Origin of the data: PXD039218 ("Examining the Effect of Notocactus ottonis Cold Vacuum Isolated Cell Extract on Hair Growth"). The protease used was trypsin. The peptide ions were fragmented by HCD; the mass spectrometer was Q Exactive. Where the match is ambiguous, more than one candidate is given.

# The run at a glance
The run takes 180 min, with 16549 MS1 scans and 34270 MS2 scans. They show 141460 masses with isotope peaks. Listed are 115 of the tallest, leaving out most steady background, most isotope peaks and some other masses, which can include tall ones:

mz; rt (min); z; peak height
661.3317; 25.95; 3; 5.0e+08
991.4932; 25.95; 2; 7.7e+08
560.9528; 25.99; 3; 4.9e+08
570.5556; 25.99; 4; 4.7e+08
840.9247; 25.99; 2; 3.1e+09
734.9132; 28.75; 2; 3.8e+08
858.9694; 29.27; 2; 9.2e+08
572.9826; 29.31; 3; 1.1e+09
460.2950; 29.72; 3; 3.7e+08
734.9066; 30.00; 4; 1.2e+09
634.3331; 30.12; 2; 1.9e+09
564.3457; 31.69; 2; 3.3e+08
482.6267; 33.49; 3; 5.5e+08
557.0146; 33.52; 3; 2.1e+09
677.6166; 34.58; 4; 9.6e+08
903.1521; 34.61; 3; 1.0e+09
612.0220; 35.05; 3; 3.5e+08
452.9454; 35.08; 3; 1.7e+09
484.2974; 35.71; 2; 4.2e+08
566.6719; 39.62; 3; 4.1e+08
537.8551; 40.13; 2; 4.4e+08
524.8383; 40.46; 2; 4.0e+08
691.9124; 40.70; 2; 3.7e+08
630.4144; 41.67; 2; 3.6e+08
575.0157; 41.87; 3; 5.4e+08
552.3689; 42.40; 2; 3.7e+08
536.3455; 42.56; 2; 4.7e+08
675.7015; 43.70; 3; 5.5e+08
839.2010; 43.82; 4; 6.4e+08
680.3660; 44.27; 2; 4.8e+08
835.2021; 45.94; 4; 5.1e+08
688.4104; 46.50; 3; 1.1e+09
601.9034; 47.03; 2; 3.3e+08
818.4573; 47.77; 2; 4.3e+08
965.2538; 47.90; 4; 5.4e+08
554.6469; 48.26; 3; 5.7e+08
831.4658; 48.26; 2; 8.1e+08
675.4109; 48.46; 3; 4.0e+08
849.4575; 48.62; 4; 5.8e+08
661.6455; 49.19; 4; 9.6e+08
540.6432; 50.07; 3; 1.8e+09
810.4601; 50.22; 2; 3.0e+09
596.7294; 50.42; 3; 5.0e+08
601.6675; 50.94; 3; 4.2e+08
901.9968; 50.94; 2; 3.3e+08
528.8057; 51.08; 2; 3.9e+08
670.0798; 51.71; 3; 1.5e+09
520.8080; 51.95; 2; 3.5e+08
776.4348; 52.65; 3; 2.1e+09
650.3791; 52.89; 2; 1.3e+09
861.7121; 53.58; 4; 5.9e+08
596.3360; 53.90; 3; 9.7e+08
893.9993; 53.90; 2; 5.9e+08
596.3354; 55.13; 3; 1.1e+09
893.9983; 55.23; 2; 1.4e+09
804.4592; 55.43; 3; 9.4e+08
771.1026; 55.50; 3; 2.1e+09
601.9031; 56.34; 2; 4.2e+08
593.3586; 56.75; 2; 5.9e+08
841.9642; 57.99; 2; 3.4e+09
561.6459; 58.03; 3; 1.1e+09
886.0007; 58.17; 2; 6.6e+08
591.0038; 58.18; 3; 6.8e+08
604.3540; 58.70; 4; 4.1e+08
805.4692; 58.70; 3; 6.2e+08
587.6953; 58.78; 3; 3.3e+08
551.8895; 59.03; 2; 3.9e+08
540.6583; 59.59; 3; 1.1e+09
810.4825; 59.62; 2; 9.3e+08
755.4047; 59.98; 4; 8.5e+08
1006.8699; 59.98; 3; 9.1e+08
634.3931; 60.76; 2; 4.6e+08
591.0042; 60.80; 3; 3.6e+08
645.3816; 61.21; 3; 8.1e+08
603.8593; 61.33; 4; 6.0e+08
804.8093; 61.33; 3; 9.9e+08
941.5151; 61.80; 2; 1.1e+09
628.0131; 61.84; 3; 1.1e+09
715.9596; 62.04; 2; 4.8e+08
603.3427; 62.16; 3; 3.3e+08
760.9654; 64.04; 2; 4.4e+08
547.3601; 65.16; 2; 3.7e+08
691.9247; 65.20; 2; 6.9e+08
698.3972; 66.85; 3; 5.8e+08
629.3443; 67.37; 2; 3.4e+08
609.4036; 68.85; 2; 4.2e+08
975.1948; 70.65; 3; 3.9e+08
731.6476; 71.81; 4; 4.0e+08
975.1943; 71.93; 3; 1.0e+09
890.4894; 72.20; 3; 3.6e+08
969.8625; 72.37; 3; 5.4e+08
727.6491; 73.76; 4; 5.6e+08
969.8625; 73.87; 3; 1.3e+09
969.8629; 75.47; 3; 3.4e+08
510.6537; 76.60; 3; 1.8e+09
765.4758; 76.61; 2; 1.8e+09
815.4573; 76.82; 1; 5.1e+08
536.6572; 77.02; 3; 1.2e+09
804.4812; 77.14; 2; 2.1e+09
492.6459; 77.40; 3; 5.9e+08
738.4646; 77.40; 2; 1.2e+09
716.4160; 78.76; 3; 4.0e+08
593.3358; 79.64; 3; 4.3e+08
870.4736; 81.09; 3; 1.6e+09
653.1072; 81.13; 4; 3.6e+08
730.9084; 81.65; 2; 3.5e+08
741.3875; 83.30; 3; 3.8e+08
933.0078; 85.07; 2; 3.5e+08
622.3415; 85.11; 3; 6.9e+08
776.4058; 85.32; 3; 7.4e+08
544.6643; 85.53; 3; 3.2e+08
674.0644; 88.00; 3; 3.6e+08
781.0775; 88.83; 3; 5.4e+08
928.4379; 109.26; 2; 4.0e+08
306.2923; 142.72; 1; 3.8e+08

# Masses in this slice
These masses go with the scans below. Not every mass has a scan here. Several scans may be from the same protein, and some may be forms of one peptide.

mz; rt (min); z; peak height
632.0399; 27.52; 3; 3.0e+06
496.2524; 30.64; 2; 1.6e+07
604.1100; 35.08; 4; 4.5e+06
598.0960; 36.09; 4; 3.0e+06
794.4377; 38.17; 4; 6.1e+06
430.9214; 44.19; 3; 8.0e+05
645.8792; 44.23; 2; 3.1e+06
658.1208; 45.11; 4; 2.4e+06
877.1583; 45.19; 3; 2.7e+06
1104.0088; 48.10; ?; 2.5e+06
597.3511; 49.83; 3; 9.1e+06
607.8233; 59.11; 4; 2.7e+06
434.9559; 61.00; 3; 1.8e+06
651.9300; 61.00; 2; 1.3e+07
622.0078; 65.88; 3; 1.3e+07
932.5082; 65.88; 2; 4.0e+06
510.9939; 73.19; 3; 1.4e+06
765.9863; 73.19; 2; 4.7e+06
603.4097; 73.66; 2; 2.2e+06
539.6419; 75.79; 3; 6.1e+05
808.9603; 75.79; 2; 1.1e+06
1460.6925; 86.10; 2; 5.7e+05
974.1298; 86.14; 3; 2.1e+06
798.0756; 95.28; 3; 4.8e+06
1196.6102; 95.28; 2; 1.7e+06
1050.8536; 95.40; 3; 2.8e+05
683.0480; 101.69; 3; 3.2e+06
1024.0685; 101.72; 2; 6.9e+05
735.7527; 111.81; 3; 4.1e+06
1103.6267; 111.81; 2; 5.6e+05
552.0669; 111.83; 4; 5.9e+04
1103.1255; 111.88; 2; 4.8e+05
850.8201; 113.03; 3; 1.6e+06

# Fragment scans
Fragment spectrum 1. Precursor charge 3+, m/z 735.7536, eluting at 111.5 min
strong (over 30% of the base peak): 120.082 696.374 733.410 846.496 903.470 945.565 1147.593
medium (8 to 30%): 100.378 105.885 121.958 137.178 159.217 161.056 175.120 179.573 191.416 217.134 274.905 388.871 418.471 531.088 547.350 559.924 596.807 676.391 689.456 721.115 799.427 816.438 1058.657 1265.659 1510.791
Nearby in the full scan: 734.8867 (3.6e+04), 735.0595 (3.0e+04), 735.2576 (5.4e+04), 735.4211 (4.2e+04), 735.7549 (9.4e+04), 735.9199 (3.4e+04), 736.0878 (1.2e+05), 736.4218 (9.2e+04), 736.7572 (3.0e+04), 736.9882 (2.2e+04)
Ions assigned: y1+ +R (175.12); y9+ (816.44); y10+ +S (903.47); y12+ +PF (1147.59); b3+ +(tmt)-GFL (547.35); b4+ +E (676.39); b5+ +G (733.41); b6+ +L (846.50); b7+ +V (945.57); b8+ +L (1058.66); immonium F (120.08)
Sequences that fit:
* (tmt)-GFLEGLVLPFSGAASAQGVR (prob. 90%)

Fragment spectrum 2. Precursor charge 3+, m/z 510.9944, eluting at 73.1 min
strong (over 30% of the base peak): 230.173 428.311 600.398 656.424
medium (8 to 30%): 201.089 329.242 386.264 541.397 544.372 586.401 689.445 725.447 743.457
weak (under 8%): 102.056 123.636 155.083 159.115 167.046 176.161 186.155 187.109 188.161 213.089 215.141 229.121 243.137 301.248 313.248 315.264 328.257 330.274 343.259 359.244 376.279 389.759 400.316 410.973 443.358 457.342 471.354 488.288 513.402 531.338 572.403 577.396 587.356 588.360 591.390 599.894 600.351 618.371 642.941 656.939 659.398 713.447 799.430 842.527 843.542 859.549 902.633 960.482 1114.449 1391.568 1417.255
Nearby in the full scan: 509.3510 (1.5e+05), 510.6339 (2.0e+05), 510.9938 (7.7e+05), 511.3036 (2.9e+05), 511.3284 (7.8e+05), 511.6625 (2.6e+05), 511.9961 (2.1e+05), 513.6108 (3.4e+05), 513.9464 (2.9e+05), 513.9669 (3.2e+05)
Ions assigned: y4+ (689.45); b1+ +(tmt)-V (329.24); b2+ +V (428.31); b3+ +L (541.40); b4+ +D (656.42); b5+ +S (743.46); b6+ +V (842.53); b7++ +K(tmt) (600.40); b8++ +L (656.94); y2-H2O+ (201.09); b5-H2O+ (725.45); b7-H2O++ (591.39); a1+ (301.25); a2+ (400.32); a3+ (513.40); int(SV-CO) (159.12); int(SV) (187.11); int(LE-CO) (215.14); int(LD) (229.12); int(LE) (243.14); int(K(tmt)L-CO) (443.36); int(VK(tmt)) (457.34); int(K(tmt)L) (471.35); int(SVK(tmt)) (544.37); int(DSVK(tmt)) (659.40); immonium E (102.06); whole tag (230.17)
Sequences that fit:
* (tmt)-VVLDSVK(tmt)LEA (prob. 99%)

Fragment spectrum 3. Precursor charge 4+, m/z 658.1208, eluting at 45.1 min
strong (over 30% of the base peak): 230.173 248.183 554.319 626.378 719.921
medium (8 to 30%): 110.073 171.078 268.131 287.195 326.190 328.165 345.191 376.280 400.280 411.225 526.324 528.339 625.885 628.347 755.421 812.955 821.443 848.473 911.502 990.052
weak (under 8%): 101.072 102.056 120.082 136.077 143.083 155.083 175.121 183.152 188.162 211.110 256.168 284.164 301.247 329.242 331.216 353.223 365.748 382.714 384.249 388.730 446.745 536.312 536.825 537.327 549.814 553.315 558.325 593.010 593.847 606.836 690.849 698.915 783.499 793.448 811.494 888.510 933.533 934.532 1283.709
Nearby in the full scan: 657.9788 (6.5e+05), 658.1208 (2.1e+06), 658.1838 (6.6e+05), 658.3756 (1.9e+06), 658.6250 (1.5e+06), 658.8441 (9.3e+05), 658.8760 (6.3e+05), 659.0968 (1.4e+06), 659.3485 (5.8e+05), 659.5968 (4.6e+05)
Ions assigned: y1+ +R (175.12); y3+ +P(ox)G (345.19); y6+ +P(ox)GL (628.35); y9+ +P(ox)GI (911.50); y12++ +P(ox)GK(tmt) (719.92); y14++ +GE (812.96); y15++ +A (848.47); y17++ +GL (933.53); y18++ +P(ox) (990.05); b1+ +(tmt)-G (287.20); b2+ +P (384.25); b4+ +P(ox)G (554.32); b7+ +PP(ox)G (821.44); b8+ +L (934.53); y3-NH3+ (328.17); y10-NH3++ (626.38); b4-H2O+ (536.31); a4+ (526.32); a7+ (793.45); int(P(ox)G-CO) (143.08); int(GP) (155.08); int(P(ox)G) (171.08); int(PP(ox)) (211.11); int(PP(ox)G) (268.13); int(P(ox)GL) (284.16); int(P(ox)GK(tmt)) (528.34); int(P(ox)GK(tmt)P(ox)GI) (811.49); immonium E (102.06); whole tag (230.17)
Sequences that fit:
* (tmt)-GPP(ox)GPP(ox)GLAGEP(ox)GK(tmt)P(ox)GIP(ox)GLP(ox)GR (prob. 70%)

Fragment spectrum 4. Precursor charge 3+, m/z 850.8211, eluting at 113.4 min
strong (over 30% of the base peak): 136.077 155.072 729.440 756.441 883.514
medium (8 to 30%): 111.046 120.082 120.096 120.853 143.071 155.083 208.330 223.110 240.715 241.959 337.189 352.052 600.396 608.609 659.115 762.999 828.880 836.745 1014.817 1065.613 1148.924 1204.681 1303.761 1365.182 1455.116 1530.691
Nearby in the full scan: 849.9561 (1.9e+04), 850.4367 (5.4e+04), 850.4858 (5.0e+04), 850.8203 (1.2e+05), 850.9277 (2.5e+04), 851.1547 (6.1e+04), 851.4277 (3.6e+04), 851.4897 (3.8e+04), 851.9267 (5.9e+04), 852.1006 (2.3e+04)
Ions assigned: y7+ (756.44); y11+ (1204.68); b4+ (600.40); b5+ +E (729.44); b7+ +PG (883.51); b9-H2O+ (1065.61); immonium F (120.08); immonium Y (136.08)
Sequences that fit:
* (tmt)-VTGLEPGISYVFSLTPIQSGVR with an M+1 precursor (prob. 90%)

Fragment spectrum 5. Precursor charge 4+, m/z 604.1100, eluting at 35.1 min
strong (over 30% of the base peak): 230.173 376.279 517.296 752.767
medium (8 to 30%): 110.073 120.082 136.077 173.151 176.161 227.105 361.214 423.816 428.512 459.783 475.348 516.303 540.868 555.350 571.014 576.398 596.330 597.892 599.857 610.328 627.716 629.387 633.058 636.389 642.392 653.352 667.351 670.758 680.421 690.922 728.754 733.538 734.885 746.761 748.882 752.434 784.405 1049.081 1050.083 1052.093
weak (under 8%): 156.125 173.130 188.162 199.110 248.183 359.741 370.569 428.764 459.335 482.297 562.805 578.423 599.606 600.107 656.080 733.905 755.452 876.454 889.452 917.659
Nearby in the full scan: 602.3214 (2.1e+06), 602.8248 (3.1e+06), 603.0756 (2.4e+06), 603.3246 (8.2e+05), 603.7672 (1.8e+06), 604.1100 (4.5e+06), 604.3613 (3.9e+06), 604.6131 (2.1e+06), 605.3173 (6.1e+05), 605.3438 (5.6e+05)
Ions assigned: y1+ +K(tmt) (376.28); y2+ +K(tmt) (733.54); y3++ +I (423.82); y4+ +A (917.66); y4++ (459.34); y5++ +Y (540.87); y6++ +N (597.89); y8++ +GE (690.92); b1+ +(tmt)-M (361.21); b2++ +K(tmt) (359.74); b4++ +AE (459.78); b5++ +D (517.30); b7++ +GE (610.33); b8++ +N (667.35); b9++ +Y (748.88); b10++ +A (784.41); prec-H2O++++ (599.61); prec-NH3++++ (599.86); immonium Y (136.08); whole tag (230.17); prec-NH3++++ iso1 (600.11)
Sequences that fit:
* (tmt)-MK(tmt)AEDGENYAIK(tmt)K(tmt) (prob. 99%)

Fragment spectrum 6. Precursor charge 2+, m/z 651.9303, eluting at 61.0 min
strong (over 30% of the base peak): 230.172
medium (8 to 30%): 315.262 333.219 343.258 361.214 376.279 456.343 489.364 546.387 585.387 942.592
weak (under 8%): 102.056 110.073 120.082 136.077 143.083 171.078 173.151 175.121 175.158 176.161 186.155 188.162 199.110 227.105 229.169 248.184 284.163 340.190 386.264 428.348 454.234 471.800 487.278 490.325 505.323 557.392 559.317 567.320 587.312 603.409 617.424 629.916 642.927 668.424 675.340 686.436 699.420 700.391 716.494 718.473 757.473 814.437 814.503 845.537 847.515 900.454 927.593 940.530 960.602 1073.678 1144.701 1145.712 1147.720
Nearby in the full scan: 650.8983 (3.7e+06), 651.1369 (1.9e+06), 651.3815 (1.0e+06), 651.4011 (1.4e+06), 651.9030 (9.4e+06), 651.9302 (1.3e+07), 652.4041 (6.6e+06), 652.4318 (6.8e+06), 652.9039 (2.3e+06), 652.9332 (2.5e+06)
Ions assigned: y1+ +K(tmt) (376.28); y2+ +I (489.36); y3+ +G (546.39); y4+ +A (617.42); y5+ +T (718.47); y6+ +E (847.52); y7+ +L (960.60); b1+ +(tmt)-L (343.26); b2+ +L (456.34); b3+ +E (585.39); b4+ +T (686.44); b5+ +A (757.47); b6+ +G (814.50); y7-H2O+ (942.59); y7-H2O++ (471.80); b4-H2O+ (668.42); a1+ (315.26); a2+ (428.35); a3+ (557.39); prec-H2O++ (642.93); immonium E (102.06); whole tag (230.17)
Sequences that fit:
* (tmt)-LLETAGIK(tmt) (prob. 99%)

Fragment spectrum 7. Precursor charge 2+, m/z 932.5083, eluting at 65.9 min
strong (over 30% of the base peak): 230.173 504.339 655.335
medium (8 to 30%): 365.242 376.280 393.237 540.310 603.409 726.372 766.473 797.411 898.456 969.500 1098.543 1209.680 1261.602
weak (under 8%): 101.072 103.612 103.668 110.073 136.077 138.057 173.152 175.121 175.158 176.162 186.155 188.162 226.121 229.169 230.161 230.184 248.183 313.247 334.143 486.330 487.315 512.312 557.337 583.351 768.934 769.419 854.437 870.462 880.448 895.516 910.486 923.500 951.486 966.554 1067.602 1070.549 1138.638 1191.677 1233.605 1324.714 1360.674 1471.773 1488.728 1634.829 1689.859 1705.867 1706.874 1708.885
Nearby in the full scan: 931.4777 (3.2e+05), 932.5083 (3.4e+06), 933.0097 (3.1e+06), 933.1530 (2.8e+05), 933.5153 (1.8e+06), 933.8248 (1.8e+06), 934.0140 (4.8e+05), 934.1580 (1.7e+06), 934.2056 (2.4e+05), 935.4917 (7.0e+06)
Ions assigned: y1+ +K(tmt) (376.28); y2+ +Q (504.34); y3+ +V (603.41); y4+ +Y (766.47); y5+ +E (895.52); y6+ +A (966.55); y7+ +T (1067.60); y8+ +A (1138.64); y9+ +A (1209.68); y10+ +D (1324.71); y11+ +F (1471.77); b1+ +(tmt)-Y (393.24); b2+ +F (540.31); b3+ +D (655.34); b4+ +A (726.37); b5+ +A (797.41); b6+ +T (898.46); b7+ +A (969.50); b8+ +E (1098.54); b9+ +Y (1261.60); b10+ +V (1360.67); b11+ +Q (1488.73); y2-H2O+ (486.33); y2-NH3+ (487.32); y9-H2O+ (1191.68); b6-H2O+ (880.45); b7-H2O+ (951.49); a1+ (365.24); a2+ (512.31); a5+ (769.42); a6+ (870.46); a8+ (1070.55); a9+ (1233.61); prec-H2O++ (923.50); int(FDA) (334.14); immonium Q (101.07); immonium Y (136.08); whole tag (230.17)
Sequences that fit:
* (tmt)-YFDAATAEYVQK(tmt) (prob. 99%)

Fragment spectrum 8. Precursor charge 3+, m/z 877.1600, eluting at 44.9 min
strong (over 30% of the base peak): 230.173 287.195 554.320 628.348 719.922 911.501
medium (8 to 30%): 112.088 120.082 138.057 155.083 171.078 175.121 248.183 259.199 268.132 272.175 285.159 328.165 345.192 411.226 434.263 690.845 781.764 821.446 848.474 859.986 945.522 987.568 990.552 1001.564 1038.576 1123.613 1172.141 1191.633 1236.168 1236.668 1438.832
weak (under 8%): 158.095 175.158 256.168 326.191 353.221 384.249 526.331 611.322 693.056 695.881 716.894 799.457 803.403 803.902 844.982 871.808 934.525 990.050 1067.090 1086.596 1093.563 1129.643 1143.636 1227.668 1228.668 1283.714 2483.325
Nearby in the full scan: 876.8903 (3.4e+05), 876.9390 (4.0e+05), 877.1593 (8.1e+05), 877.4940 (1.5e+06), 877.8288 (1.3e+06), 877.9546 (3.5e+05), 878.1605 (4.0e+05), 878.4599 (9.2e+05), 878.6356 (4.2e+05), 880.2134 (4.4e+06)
Ions assigned: y1+ +R (175.12); y3+ +P(ox)G (345.19); y6+ +P(ox)GL (628.35); y9+ +P(ox)GI (911.50); y12+ +P(ox)GK(tmt) (1438.83); y12++ (719.92); y15++ +AGE (848.47); y18++ +P(ox)GL (990.05); y19++ +P (1038.58); y20++ +G (1067.09); y21++ +P(ox) (1123.61); y22++ +P (1172.14); y22+++ (781.76); b1+ +(tmt)-G (287.20); b2+ +P (384.25); b4+ +P(ox)G (554.32); b7+ +PP(ox)G (821.45); b8+ +L (934.53); b11+ +AGE (1191.63); b14++ +P(ox)GK(tmt) (859.99); b17++ +P(ox)GI (1001.56); b19++ +P(ox)G (1086.60); y1-NH3+ (158.10); y3-NH3+ (328.17); y6-NH3+ (611.32); a1+ (259.20); int(GP) (155.08); int(P(ox)G) (171.08); int(PP(ox)G) (268.13); immonium R-NH3 (112.09); whole tag (230.17); y18++ iso1 (990.55)
Sequences that fit:
* (tmt)-GPP(ox)GPP(ox)GLAGEP(ox)GK(tmt)P(ox)GIP(ox)GLP(ox)GR (prob. 75%)

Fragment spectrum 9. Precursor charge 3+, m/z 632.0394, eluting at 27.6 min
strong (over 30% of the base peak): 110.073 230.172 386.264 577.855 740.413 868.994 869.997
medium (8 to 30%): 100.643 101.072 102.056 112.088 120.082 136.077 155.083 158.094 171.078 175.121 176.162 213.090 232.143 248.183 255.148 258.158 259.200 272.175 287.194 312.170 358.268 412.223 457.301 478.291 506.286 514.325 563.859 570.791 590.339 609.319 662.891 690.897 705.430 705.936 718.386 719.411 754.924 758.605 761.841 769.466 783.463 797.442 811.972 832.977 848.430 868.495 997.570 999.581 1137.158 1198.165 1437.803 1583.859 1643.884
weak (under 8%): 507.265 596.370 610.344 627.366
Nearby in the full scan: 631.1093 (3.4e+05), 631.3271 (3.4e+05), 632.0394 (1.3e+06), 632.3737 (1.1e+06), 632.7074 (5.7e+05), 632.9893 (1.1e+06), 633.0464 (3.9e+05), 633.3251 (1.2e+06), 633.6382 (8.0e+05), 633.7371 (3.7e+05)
Ions assigned: y1+ +R (175.12); y2+ +P (272.18); y6+ (627.37); y11++ (690.90); y12+ +G (1437.80); y12++ (719.41); y13++ +A (754.92); b1+ +(tmt)-G (287.19); b2+ +V (386.26); b3+ +A (457.30); b4+ +G (514.33); b6+ +PE (740.41); b7+ +G (797.44); b8++ +K(tmt) (577.86); b10++ +P(ox)G (662.89); b12++ +LQ (783.46); b13++ +G (811.97); y1-NH3+ (158.09); y2-NH3+ (255.15); y3-NH3+ (312.17); y6-NH3+ (610.34); a1+ (259.20); a2+ (358.27); int(P(ox)GLQ) (412.22); immonium Q (101.07); immonium E (102.06); immonium R-NH3 (112.09); whole tag (230.17)
Sequences that fit:
* (tmt)-GVAGPEGK(tmt)P(ox)GLQGPR (prob. 90%)

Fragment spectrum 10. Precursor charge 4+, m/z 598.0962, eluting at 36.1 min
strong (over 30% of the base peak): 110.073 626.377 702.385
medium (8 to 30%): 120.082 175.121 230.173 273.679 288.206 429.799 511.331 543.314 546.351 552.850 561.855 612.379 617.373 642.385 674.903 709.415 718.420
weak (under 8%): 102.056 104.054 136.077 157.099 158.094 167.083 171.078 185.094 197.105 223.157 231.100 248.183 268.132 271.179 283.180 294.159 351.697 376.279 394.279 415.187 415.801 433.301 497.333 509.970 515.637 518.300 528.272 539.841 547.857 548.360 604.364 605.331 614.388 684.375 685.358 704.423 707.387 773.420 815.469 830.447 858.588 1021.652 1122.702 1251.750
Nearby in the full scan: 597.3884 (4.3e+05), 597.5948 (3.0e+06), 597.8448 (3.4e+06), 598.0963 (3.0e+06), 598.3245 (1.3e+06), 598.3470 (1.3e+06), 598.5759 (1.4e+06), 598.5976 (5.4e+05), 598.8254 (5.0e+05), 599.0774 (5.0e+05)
Ions assigned: y1+ +R (175.12); y2+ +L (288.21); y4+ +TE (518.30); y5+ +S (605.33); y6+ +P (702.39); y6++ (351.70); y7+ +I (815.47); b3++ +(tmt)-K(tmt)VT (394.28); b4+ +A (858.59); b4++ (429.80); b5+ +Y (1021.65); b5++ (511.33); b6+ +T (1122.70); b6++ (561.86); b7+ +E (1251.75); b7++ (626.38); b8++ +P (674.90); b9++ +S (718.42); y1-NH3+ (158.09); y2-NH3+ (271.18); y6-H2O+ (684.38); y6-NH3+ (685.36); b6-H2O++ (552.85); b7-H2O++ (617.37); b9-H2O++ (709.42); int(PS-CO) (157.10); int(PS-H2O) (167.08); int(PS) (185.09); int(TE) (231.10); int(TEPS) (415.19); int(PSTEL) (528.27); immonium E (102.06); immonium H (110.07); immonium Y (136.08); whole tag (230.17)
Sequences that fit:
* (tmt)-K(tmt)VTAYTEPSHIPSTELR with an M+2 precursor (prob. 99%)

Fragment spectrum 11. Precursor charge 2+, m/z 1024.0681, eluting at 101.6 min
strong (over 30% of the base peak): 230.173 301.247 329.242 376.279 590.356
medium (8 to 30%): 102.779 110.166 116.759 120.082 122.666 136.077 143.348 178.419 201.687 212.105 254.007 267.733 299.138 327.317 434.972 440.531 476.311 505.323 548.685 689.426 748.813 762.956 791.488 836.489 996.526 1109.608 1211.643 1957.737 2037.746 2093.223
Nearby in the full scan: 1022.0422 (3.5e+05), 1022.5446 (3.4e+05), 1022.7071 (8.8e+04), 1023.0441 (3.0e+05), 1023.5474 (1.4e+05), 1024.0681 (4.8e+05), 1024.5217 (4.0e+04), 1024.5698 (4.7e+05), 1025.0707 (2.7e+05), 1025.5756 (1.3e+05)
Ions assigned: y1+ +K(tmt) (376.28); y2+ +E (505.32); y8+ (1211.64); b1+ +(tmt)-V (329.24); b2+ +F (476.31); b3+ +N (590.36); b4+ +V (689.43); b5+ +F (836.49); b6+ +C(cam) (996.53); b7+ +L (1109.61); a1+ (301.25); immonium F (120.08); immonium Y (136.08); whole tag (230.17)
Sequences that fit:
* (tmt)-VFNVFC(cam)LYGNVEK(tmt) (prob. 99%)

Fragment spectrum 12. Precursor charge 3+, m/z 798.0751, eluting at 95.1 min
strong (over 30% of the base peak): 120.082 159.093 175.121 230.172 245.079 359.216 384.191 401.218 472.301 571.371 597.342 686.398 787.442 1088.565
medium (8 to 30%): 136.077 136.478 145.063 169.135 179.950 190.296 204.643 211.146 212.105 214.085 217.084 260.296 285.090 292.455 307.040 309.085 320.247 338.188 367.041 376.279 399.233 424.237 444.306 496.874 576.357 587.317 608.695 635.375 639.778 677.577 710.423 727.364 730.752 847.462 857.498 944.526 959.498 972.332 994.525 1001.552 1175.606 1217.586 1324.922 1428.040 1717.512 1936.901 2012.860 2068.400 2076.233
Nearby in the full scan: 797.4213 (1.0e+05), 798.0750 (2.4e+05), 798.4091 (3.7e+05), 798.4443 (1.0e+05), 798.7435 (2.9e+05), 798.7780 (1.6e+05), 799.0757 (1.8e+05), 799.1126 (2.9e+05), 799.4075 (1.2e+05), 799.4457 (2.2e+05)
Ions assigned: y1+ +R (175.12); y3+ +PE (401.22); y5+ +PV (597.34); y6+ +L (710.42); y7+ +F (857.50); y8+ +S (944.53); y9+ +G (1001.55); y11+ +SS (1175.61); b1+ +(tmt)-E (359.22); b2+ +I (472.30); b3+ +V (571.37); b4+ +D (686.40); b5+ +T (787.44); b7+ +WD (1088.57); b8+ +E (1217.59); y3-NH3+ (384.19); a2+ (444.31); int(SG) (145.06); int(LP) (211.15); int(DT) (217.08); int(DE) (245.08); immonium F (120.08); immonium W (159.09); whole tag (230.17)
Sequences that fit:
* (tmt)-EIVDTWDESSGSFLPVPER (prob. 99%)

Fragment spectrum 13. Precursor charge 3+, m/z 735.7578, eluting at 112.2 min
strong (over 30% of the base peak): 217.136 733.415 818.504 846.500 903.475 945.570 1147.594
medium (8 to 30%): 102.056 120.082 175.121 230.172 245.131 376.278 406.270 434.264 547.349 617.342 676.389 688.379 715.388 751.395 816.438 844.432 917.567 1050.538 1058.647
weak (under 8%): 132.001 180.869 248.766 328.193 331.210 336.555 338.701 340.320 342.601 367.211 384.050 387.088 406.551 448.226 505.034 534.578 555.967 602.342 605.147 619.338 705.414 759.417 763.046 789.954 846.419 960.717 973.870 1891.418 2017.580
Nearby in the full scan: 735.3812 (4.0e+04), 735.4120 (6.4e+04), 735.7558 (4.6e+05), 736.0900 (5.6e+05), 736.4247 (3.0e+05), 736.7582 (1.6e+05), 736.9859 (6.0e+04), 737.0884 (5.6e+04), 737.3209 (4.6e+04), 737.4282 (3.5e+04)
Same precursor as scan 1. Shared peaks include that scan's b5+, b6+, b7+, b8+, y1+, y9+, y10+ and y12+.
Ions assigned: y1+ +R (175.12); y3+ +GV (331.21); y6+ +SAQ (617.34); y7+ +A (688.38); y8+ +A (759.42); y9+ +G (816.44); y10+ +S (903.48); y11+ +F (1050.54); y12+ +P (1147.59); b2+ +(tmt)-GF (434.26); b3+ +L (547.35); b4+ +E (676.39); b5+ +G (733.42); b6+ +L (846.50); b7+ +V (945.57); b8+ +L (1058.65); a2+ (406.27); a5+ (705.41); a6+ (818.50); int(PF-CO) (217.14); int(PF) (245.13); immonium E (102.06); immonium F (120.08); whole tag (230.17)
Sequences that fit:
* (tmt)-GFLEGLVLPFSGAASAQGVR (prob. 90%)

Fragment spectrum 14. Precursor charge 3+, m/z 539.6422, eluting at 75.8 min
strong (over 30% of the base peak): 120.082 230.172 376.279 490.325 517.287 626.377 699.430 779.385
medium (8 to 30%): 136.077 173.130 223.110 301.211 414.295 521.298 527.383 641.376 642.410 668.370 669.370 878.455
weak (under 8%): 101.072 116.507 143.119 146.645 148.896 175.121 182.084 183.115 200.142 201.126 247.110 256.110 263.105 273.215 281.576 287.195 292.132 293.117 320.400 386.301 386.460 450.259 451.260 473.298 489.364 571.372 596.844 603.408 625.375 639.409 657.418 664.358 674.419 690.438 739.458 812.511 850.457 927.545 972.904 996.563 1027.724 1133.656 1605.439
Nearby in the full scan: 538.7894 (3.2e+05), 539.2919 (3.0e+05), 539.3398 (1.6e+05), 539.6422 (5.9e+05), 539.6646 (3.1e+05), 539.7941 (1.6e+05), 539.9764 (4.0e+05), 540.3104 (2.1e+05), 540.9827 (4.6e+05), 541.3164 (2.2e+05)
Ions assigned: y1+ +K(tmt) (376.28); y3+ +SY (626.38); y4+ +L (739.46); b1+ +(tmt)-A (301.21); b3+ +TD (517.29); b4+ +F (664.36); b5+ +D (779.39); b6+ +V (878.46); a1+ (273.22); a6+ (850.46); int(LS-CO) (173.13); int(LS-H2O) (183.12); int(LS) (201.13); int(DF) (263.11); immonium F (120.08); immonium Y (136.08); whole tag (230.17)
Sequences that fit:
* (tmt)-ATDFDVLSYK(tmt) (prob. 99%)

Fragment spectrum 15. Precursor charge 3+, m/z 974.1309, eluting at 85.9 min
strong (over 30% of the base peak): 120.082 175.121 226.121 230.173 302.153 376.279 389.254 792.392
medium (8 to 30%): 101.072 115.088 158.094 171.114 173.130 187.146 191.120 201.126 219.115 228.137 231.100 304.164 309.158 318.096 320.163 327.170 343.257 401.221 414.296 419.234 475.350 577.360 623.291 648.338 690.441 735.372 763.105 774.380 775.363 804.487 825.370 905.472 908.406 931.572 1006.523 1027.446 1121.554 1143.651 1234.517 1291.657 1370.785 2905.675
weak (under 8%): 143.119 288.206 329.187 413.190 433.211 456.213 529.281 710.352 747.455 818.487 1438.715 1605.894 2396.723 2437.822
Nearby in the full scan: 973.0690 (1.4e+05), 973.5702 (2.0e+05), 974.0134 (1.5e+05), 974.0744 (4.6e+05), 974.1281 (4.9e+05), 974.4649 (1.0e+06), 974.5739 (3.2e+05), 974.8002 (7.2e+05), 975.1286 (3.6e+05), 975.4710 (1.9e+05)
Ions assigned: y1+ +R (175.12); y2+ +I (288.21); y3+ +T (389.25); y6+ +GSD (648.34); y7+ +S (735.37); y8+ +G (792.39); y9+ +L (905.47); y10+ +T (1006.52); y11+ +D (1121.55); y13+ +GL (1291.66); b2+ +FA (219.12); b3+ +T (320.16); b4+ +V (419.23); b6+ +QY (710.35); b9+ +SDD (1027.45); y1-NH3+ (158.09); y8-H2O+ (774.38); y8-NH3+ (775.36); b3-H2O+ (302.15); b4-H2O+ (401.22); b5-H2O+ (529.28); a2+ (191.12); int(GL-CO) (143.12); int(GL) (171.11); int(TV-CO) (173.13); int(TV) (201.13); int(PQ) (226.12); int(VQ) (228.14); int(TE) (231.10); int(PQT-H2O) (309.16); int(SDD) (318.10); int(PQT) (327.17); int(TVQ) (329.19); int(FGLD) (433.21); int(PQTE) (456.21); immonium Q (101.07); immonium F (120.08)
Sequences that fit:
* FATVQYSDDPQTEFGLDTLGSGSDTIR (prob. 99%)

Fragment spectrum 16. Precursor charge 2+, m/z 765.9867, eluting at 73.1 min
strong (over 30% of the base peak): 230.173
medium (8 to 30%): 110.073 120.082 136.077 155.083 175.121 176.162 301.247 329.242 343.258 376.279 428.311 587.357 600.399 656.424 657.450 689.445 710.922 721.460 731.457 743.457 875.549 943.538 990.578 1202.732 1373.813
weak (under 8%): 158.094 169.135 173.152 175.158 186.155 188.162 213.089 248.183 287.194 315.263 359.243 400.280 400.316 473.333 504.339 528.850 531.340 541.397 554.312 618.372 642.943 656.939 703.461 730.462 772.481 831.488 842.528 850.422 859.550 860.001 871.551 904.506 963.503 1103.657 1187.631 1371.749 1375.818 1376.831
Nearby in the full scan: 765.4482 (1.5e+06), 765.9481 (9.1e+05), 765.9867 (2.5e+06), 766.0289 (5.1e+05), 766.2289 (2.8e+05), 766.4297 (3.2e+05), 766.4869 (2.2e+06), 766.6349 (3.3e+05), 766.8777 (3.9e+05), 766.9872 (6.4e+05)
The same neutral mass as scan 2, in a different charge state and at about the same time. The peaks in common include that scan's b2+, b3+, b4+, b5+, b6+, b7++, b8++ and y4+.
Ions assigned: y4+ (689.45); y6+ +SV (875.55); y7+ +D (990.58); y8+ +L (1103.66); y9+ +V (1202.73); b1+ +(tmt)-V (329.24); b2+ +V (428.31); b3+ +L (541.40); b4+ +D (656.42); b5+ +S (743.46); b6+ +V (842.53); b7++ +K(tmt) (600.40); b8++ +L (656.94); b9++ +E (721.46); a1+ (301.25); a2+ (400.32); whole tag (230.17)
Sequences that fit:
* (tmt)-VVLDSVK(tmt)LEA (prob. 99%)
Another precursor seems to contribute: (tmt)-LTSSLPDVEALR, charge 2, m/z 765.45; its peaks: y1+ (175.12); y3+ (359.24); b3+ (531.34); y5+ (587.36); b4+ (618.37); b5+ (731.46); b7+ (943.54); y11+ (1187.63)

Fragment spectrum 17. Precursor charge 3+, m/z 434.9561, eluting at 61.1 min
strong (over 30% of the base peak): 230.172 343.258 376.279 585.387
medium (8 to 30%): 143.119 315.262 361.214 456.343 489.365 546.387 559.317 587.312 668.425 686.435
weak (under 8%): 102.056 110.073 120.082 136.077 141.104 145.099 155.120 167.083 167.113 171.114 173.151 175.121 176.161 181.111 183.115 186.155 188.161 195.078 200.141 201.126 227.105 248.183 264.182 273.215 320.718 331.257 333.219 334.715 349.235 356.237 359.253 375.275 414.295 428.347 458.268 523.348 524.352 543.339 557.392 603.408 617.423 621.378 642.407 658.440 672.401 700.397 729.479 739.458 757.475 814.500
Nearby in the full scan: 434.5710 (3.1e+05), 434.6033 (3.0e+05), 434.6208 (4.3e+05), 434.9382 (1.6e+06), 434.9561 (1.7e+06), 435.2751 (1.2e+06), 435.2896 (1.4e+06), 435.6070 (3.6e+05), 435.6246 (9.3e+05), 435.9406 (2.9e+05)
The same neutral mass as scan 6, at another charge and at about the same time. Recurring here: that scan's b3+, b4+, b5+, b6+, y1+, y2+, y3+ and y4+.
Ions assigned: y1+ +K(tmt) (376.28); y2+ +I (489.37); y3+ +G (546.39); y4+ +A (617.42); b1+ +(tmt)-L (343.26); b2+ +L (456.34); b3+ +E (585.39); b4+ +T (686.44); b5+ +A (757.48); b6+ +G (814.50); y1-NH3+ (359.25); b4-H2O+ (668.43); b5-H2O+ (739.46); a1+ (315.26); a2+ (428.35); a3+ (557.39); a4+ (658.44); a5+ (729.48); int(GI-CO) (143.12); int(GI) (171.11); immonium E (102.06); whole tag (230.17)
Sequences that fit:
* (tmt)-LLETAGIK(tmt) (prob. 99%)

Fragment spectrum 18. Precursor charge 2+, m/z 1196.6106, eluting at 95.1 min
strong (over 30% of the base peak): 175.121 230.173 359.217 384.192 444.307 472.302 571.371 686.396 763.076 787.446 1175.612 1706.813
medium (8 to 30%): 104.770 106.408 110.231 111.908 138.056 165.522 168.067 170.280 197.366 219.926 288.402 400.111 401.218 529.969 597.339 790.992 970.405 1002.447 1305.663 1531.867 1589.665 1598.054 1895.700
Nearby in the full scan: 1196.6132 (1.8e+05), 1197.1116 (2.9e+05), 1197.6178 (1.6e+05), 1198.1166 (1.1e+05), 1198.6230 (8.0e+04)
Same neutral mass as scan 12, at another charge and at about the same time. Recurring here: that scan's b2+, b3+, b4+, b5+, y1+, y3+, y5+ and y11+.
Ions assigned: y1+ +R (175.12); y3+ +PE (401.22); y5+ +PV (597.34); y11+ (1175.61); y15+ (1706.81); b1+ +(tmt)-E (359.22); b2+ +I (472.30); b3+ +V (571.37); b4+ +D (686.40); b5+ +T (787.45); y3-NH3+ (384.19); a2+ (444.31); whole tag (230.17)
Sequences that fit:
* (tmt)-EIVDTWDESSGSFLPVPER (prob. 99%)

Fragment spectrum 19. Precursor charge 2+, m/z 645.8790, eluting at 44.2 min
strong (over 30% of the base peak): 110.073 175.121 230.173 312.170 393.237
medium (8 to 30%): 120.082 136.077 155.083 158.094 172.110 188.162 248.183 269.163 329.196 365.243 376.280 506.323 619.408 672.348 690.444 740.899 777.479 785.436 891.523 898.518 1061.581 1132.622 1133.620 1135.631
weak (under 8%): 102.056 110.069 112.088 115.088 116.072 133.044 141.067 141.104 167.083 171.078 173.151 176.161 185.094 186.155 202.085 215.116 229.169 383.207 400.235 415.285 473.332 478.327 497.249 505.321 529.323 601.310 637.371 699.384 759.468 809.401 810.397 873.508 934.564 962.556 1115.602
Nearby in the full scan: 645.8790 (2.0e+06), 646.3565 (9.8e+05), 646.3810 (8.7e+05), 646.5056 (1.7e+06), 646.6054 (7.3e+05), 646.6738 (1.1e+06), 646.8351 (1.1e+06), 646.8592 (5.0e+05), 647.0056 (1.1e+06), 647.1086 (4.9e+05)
Ions assigned: y1+ +R (175.12); y3+ +PG (329.20); y4+ +A (400.24); y6+ +SN (601.31); y7+ +A (672.35); y8+ +L (785.44); y9+ +L (898.52); b1+ +(tmt)-Y (393.24); b2+ +L (506.32); b3+ +L (619.41); b4+ +A (690.44); b5+ +S (777.48); b6+ +N (891.52); b7+ +A (962.56); y1-NH3+ (158.09); y2-NH3+ (215.12); y3-NH3+ (312.17); y4-NH3+ (383.21); y5-NH3+ (497.25); b5-H2O+ (759.47); b6-H2O+ (873.51); a1+ (365.24); a2+ (478.33); a7+ (934.56); prec-NH3++ (637.37); int(PG) (155.08); int(SN) (202.09); immonium R-NH3 (112.09); immonium Y (136.08); whole tag (230.17)
Sequences that fit:
* (tmt)-YLLASNAPGR (prob. 99%)

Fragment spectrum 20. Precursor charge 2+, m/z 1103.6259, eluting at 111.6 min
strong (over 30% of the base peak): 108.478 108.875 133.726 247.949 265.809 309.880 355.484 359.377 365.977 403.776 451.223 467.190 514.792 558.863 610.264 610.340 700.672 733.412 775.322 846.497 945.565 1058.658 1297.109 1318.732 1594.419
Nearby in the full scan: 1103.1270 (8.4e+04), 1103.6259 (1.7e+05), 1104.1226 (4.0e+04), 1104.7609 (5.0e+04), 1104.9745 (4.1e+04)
Ions assigned: b5+ (733.41); b6+ +L (846.50); b7+ +V (945.57); b8+ +L (1058.66)
Sequences that fit:
* (tmt)-GFLEGLVLPFSGAASAQGVR with an M+1 precursor (prob. 60%)

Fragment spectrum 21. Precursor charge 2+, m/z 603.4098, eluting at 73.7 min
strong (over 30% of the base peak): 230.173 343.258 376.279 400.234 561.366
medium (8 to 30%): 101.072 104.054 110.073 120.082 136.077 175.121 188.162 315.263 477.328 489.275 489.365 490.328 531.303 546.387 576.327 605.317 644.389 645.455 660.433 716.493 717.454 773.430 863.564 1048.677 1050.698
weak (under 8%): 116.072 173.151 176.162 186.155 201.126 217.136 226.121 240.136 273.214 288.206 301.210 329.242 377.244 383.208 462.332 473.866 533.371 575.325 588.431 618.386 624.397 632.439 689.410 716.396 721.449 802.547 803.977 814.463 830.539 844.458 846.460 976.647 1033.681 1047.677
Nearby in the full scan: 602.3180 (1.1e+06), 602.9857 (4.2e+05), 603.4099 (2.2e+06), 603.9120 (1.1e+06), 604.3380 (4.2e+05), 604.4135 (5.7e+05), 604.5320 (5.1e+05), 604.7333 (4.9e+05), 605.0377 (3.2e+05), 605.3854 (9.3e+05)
Ions assigned: y1+ +K(tmt) (376.28); y2+ +I (489.37); y3+ +G (546.39); y4+ +V (645.46); y5+ +A (716.49); y6+ +F (863.56); b1+ +(tmt)-L (343.26); b2+ +F (490.33); b3+ +A (561.37); b4+ +V (660.43); b5+ +G (717.45); b6+ +I (830.54); a1+ (315.26); a2+ (462.33); a3+ (533.37); a4+ (632.44); a6+ (802.55); immonium F (120.08); whole tag (230.17)
Sequences that fit:
* (tmt)-LFAVGIK(tmt) (prob. 99%)

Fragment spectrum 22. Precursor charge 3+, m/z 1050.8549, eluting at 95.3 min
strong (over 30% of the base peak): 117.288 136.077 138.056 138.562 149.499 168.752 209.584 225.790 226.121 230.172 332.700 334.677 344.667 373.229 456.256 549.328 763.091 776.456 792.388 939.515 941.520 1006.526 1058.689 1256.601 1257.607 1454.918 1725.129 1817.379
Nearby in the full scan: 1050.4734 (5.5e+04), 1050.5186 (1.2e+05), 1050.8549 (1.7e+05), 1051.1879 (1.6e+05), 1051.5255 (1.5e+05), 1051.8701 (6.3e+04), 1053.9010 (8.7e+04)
Ions assigned: y8+ (792.39); y10+ +TL (1006.53); b3+ +(tmt)-FAT (549.33); b5+ +VQ (776.46); b6+ +Y (939.52); b9+ +SDD (1256.60); immonium Y (136.08); whole tag (230.17); b9+ iso1 (1257.61)
Sequences that fit:
* (tmt)-FATVQYSDDPQTEFGLDTLGSGSDTIR with an M+1 precursor (prob. 60%)

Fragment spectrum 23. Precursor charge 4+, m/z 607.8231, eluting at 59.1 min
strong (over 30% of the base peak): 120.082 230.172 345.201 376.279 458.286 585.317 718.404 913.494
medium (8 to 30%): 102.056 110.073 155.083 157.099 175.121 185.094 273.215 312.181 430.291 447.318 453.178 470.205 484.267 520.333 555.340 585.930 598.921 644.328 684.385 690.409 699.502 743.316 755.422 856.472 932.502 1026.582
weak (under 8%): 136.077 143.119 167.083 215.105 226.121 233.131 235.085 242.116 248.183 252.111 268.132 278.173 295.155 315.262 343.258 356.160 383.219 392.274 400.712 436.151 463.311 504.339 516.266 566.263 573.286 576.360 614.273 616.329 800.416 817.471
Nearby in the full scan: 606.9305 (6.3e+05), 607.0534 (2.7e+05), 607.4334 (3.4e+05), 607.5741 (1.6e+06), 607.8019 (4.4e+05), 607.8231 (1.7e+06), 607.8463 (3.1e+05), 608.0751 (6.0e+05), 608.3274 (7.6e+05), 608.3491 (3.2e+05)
Ions assigned: y1+ +R (175.12); y2+ +H (312.18); y3+ +A (383.22); y4+ +T (484.27); y5+ +T (585.32); y6+ +V (684.39); y7+ +A (755.42); y8+ +T (856.47); y9+ +G (913.49); y10+ +L (1026.58); b1+ +(tmt)-D (345.20); b2+ +I (458.29); b3+ +P (555.34); b4+ +Y (718.40); b5+ +V (817.47); b6+ +D (932.50); y2-NH3+ (295.16); a2+ (430.29); a4+ (690.41); int(PS-CO) (157.10); int(PS-H2O) (167.08); int(PS) (185.09); int(VD) (215.11); int(PSG) (242.12); int(PSGN) (356.16); int(PSGNN) (470.21); immonium H (110.07); immonium Y (136.08); whole tag (230.17)
Sequences that fit:
* (tmt)-DIPYVDPSGNNLGTAVTTAHR with an M+1 precursor (prob. 98%)

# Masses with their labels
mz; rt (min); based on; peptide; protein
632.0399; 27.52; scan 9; (tmt)-GVAGPEGK(tmt)P(ox)GLQGPR; Col7a1
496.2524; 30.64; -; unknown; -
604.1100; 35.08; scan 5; (tmt)-MK(tmt)AEDGENYAIK(tmt)K(tmt); Tbca
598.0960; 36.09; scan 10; (tmt)-K(tmt)VTAYTEPSHIPSTELR with an M+2 precursor; Col7a1
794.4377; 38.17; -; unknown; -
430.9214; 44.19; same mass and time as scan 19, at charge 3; (tmt)-YLLASNAPGR; Col7a1
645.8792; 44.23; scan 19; (tmt)-YLLASNAPGR; Col7a1
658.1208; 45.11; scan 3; (tmt)-GPP(ox)GPP(ox)GLAGEP(ox)GK(tmt)P(ox)GIP(ox)GLP(ox)GR (uncertain); Col7a1, if the peptide is right
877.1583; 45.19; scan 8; (tmt)-GPP(ox)GPP(ox)GLAGEP(ox)GK(tmt)P(ox)GIP(ox)GLP(ox)GR (uncertain); Col7a1, if the peptide is right
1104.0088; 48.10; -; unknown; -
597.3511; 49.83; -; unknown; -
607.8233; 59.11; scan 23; (tmt)-DIPYVDPSGNNLGTAVTTAHR with an M+1 precursor; Col7a1
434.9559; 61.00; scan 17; (tmt)-LLETAGIK(tmt); Col7a1
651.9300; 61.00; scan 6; (tmt)-LLETAGIK(tmt); Col7a1
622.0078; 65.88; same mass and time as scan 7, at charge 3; (tmt)-YFDAATAEYVQK(tmt); Fbp2
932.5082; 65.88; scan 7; (tmt)-YFDAATAEYVQK(tmt); Fbp2
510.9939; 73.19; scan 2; (tmt)-VVLDSVK(tmt)LEA; Tbca
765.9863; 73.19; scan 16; (tmt)-VVLDSVK(tmt)LEA; Tbca
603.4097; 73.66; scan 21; (tmt)-LFAVGIK(tmt); Col7a1
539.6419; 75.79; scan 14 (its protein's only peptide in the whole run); (tmt)-ATDFDVLSYK(tmt); Sacm1l (rests on one peptide)
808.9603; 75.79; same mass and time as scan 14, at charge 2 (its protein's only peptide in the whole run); (tmt)-ATDFDVLSYK(tmt); Sacm1l (rests on one peptide)
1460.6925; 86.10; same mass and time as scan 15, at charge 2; FATVQYSDDPQTEFGLDTLGSGSDTIR; Col7a1
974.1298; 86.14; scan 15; FATVQYSDDPQTEFGLDTLGSGSDTIR; Col7a1
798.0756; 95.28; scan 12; (tmt)-EIVDTWDESSGSFLPVPER; Col7a1
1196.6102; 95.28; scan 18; (tmt)-EIVDTWDESSGSFLPVPER; Col7a1
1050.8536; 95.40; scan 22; (tmt)-FATVQYSDDPQTEFGLDTLGSGSDTIR with an M+1 precursor (uncertain); Col7a1, if the peptide is right
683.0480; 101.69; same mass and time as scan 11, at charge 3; (tmt)-VFNVFC(cam)LYGNVEK(tmt); Hnrnpl
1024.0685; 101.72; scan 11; (tmt)-VFNVFC(cam)LYGNVEK(tmt); Hnrnpl
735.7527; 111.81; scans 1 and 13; (tmt)-GFLEGLVLPFSGAASAQGVR; Col7a1
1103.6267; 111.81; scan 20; (tmt)-GFLEGLVLPFSGAASAQGVR with an M+1 precursor (uncertain); Col7a1, if the peptide is right
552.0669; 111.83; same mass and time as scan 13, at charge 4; (tmt)-GFLEGLVLPFSGAASAQGVR; Col7a1
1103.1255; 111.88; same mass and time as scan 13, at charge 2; (tmt)-GFLEGLVLPFSGAASAQGVR; Col7a1
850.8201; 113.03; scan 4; (tmt)-VTGLEPGISYVFSLTPIQSGVR with an M+1 precursor; Col7a1

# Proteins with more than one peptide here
- Scans 1, 4, 6, 9, 10, 12, 13, 15, 17, 18, 19, 21 and 23: 10 peptides of Collagen alpha-1(VII) chain (Col7a1, Q63870, Mus musculus). These scans cover residues 60-106, 171-177, 948-964, 1016-1037, 1124-1154, 1939-1946, 1952-1970 and 2150-2164 of its 2944 residues. Scans 3, 8, 20 and 22 may belong here too.
- Scans 2, 5 and 16: 2 peptides of Tubulin-specific chaperone A (Tbca, P48428, Mus musculus). These scans cover residues 40-52 and 99-108 of its 108 residues.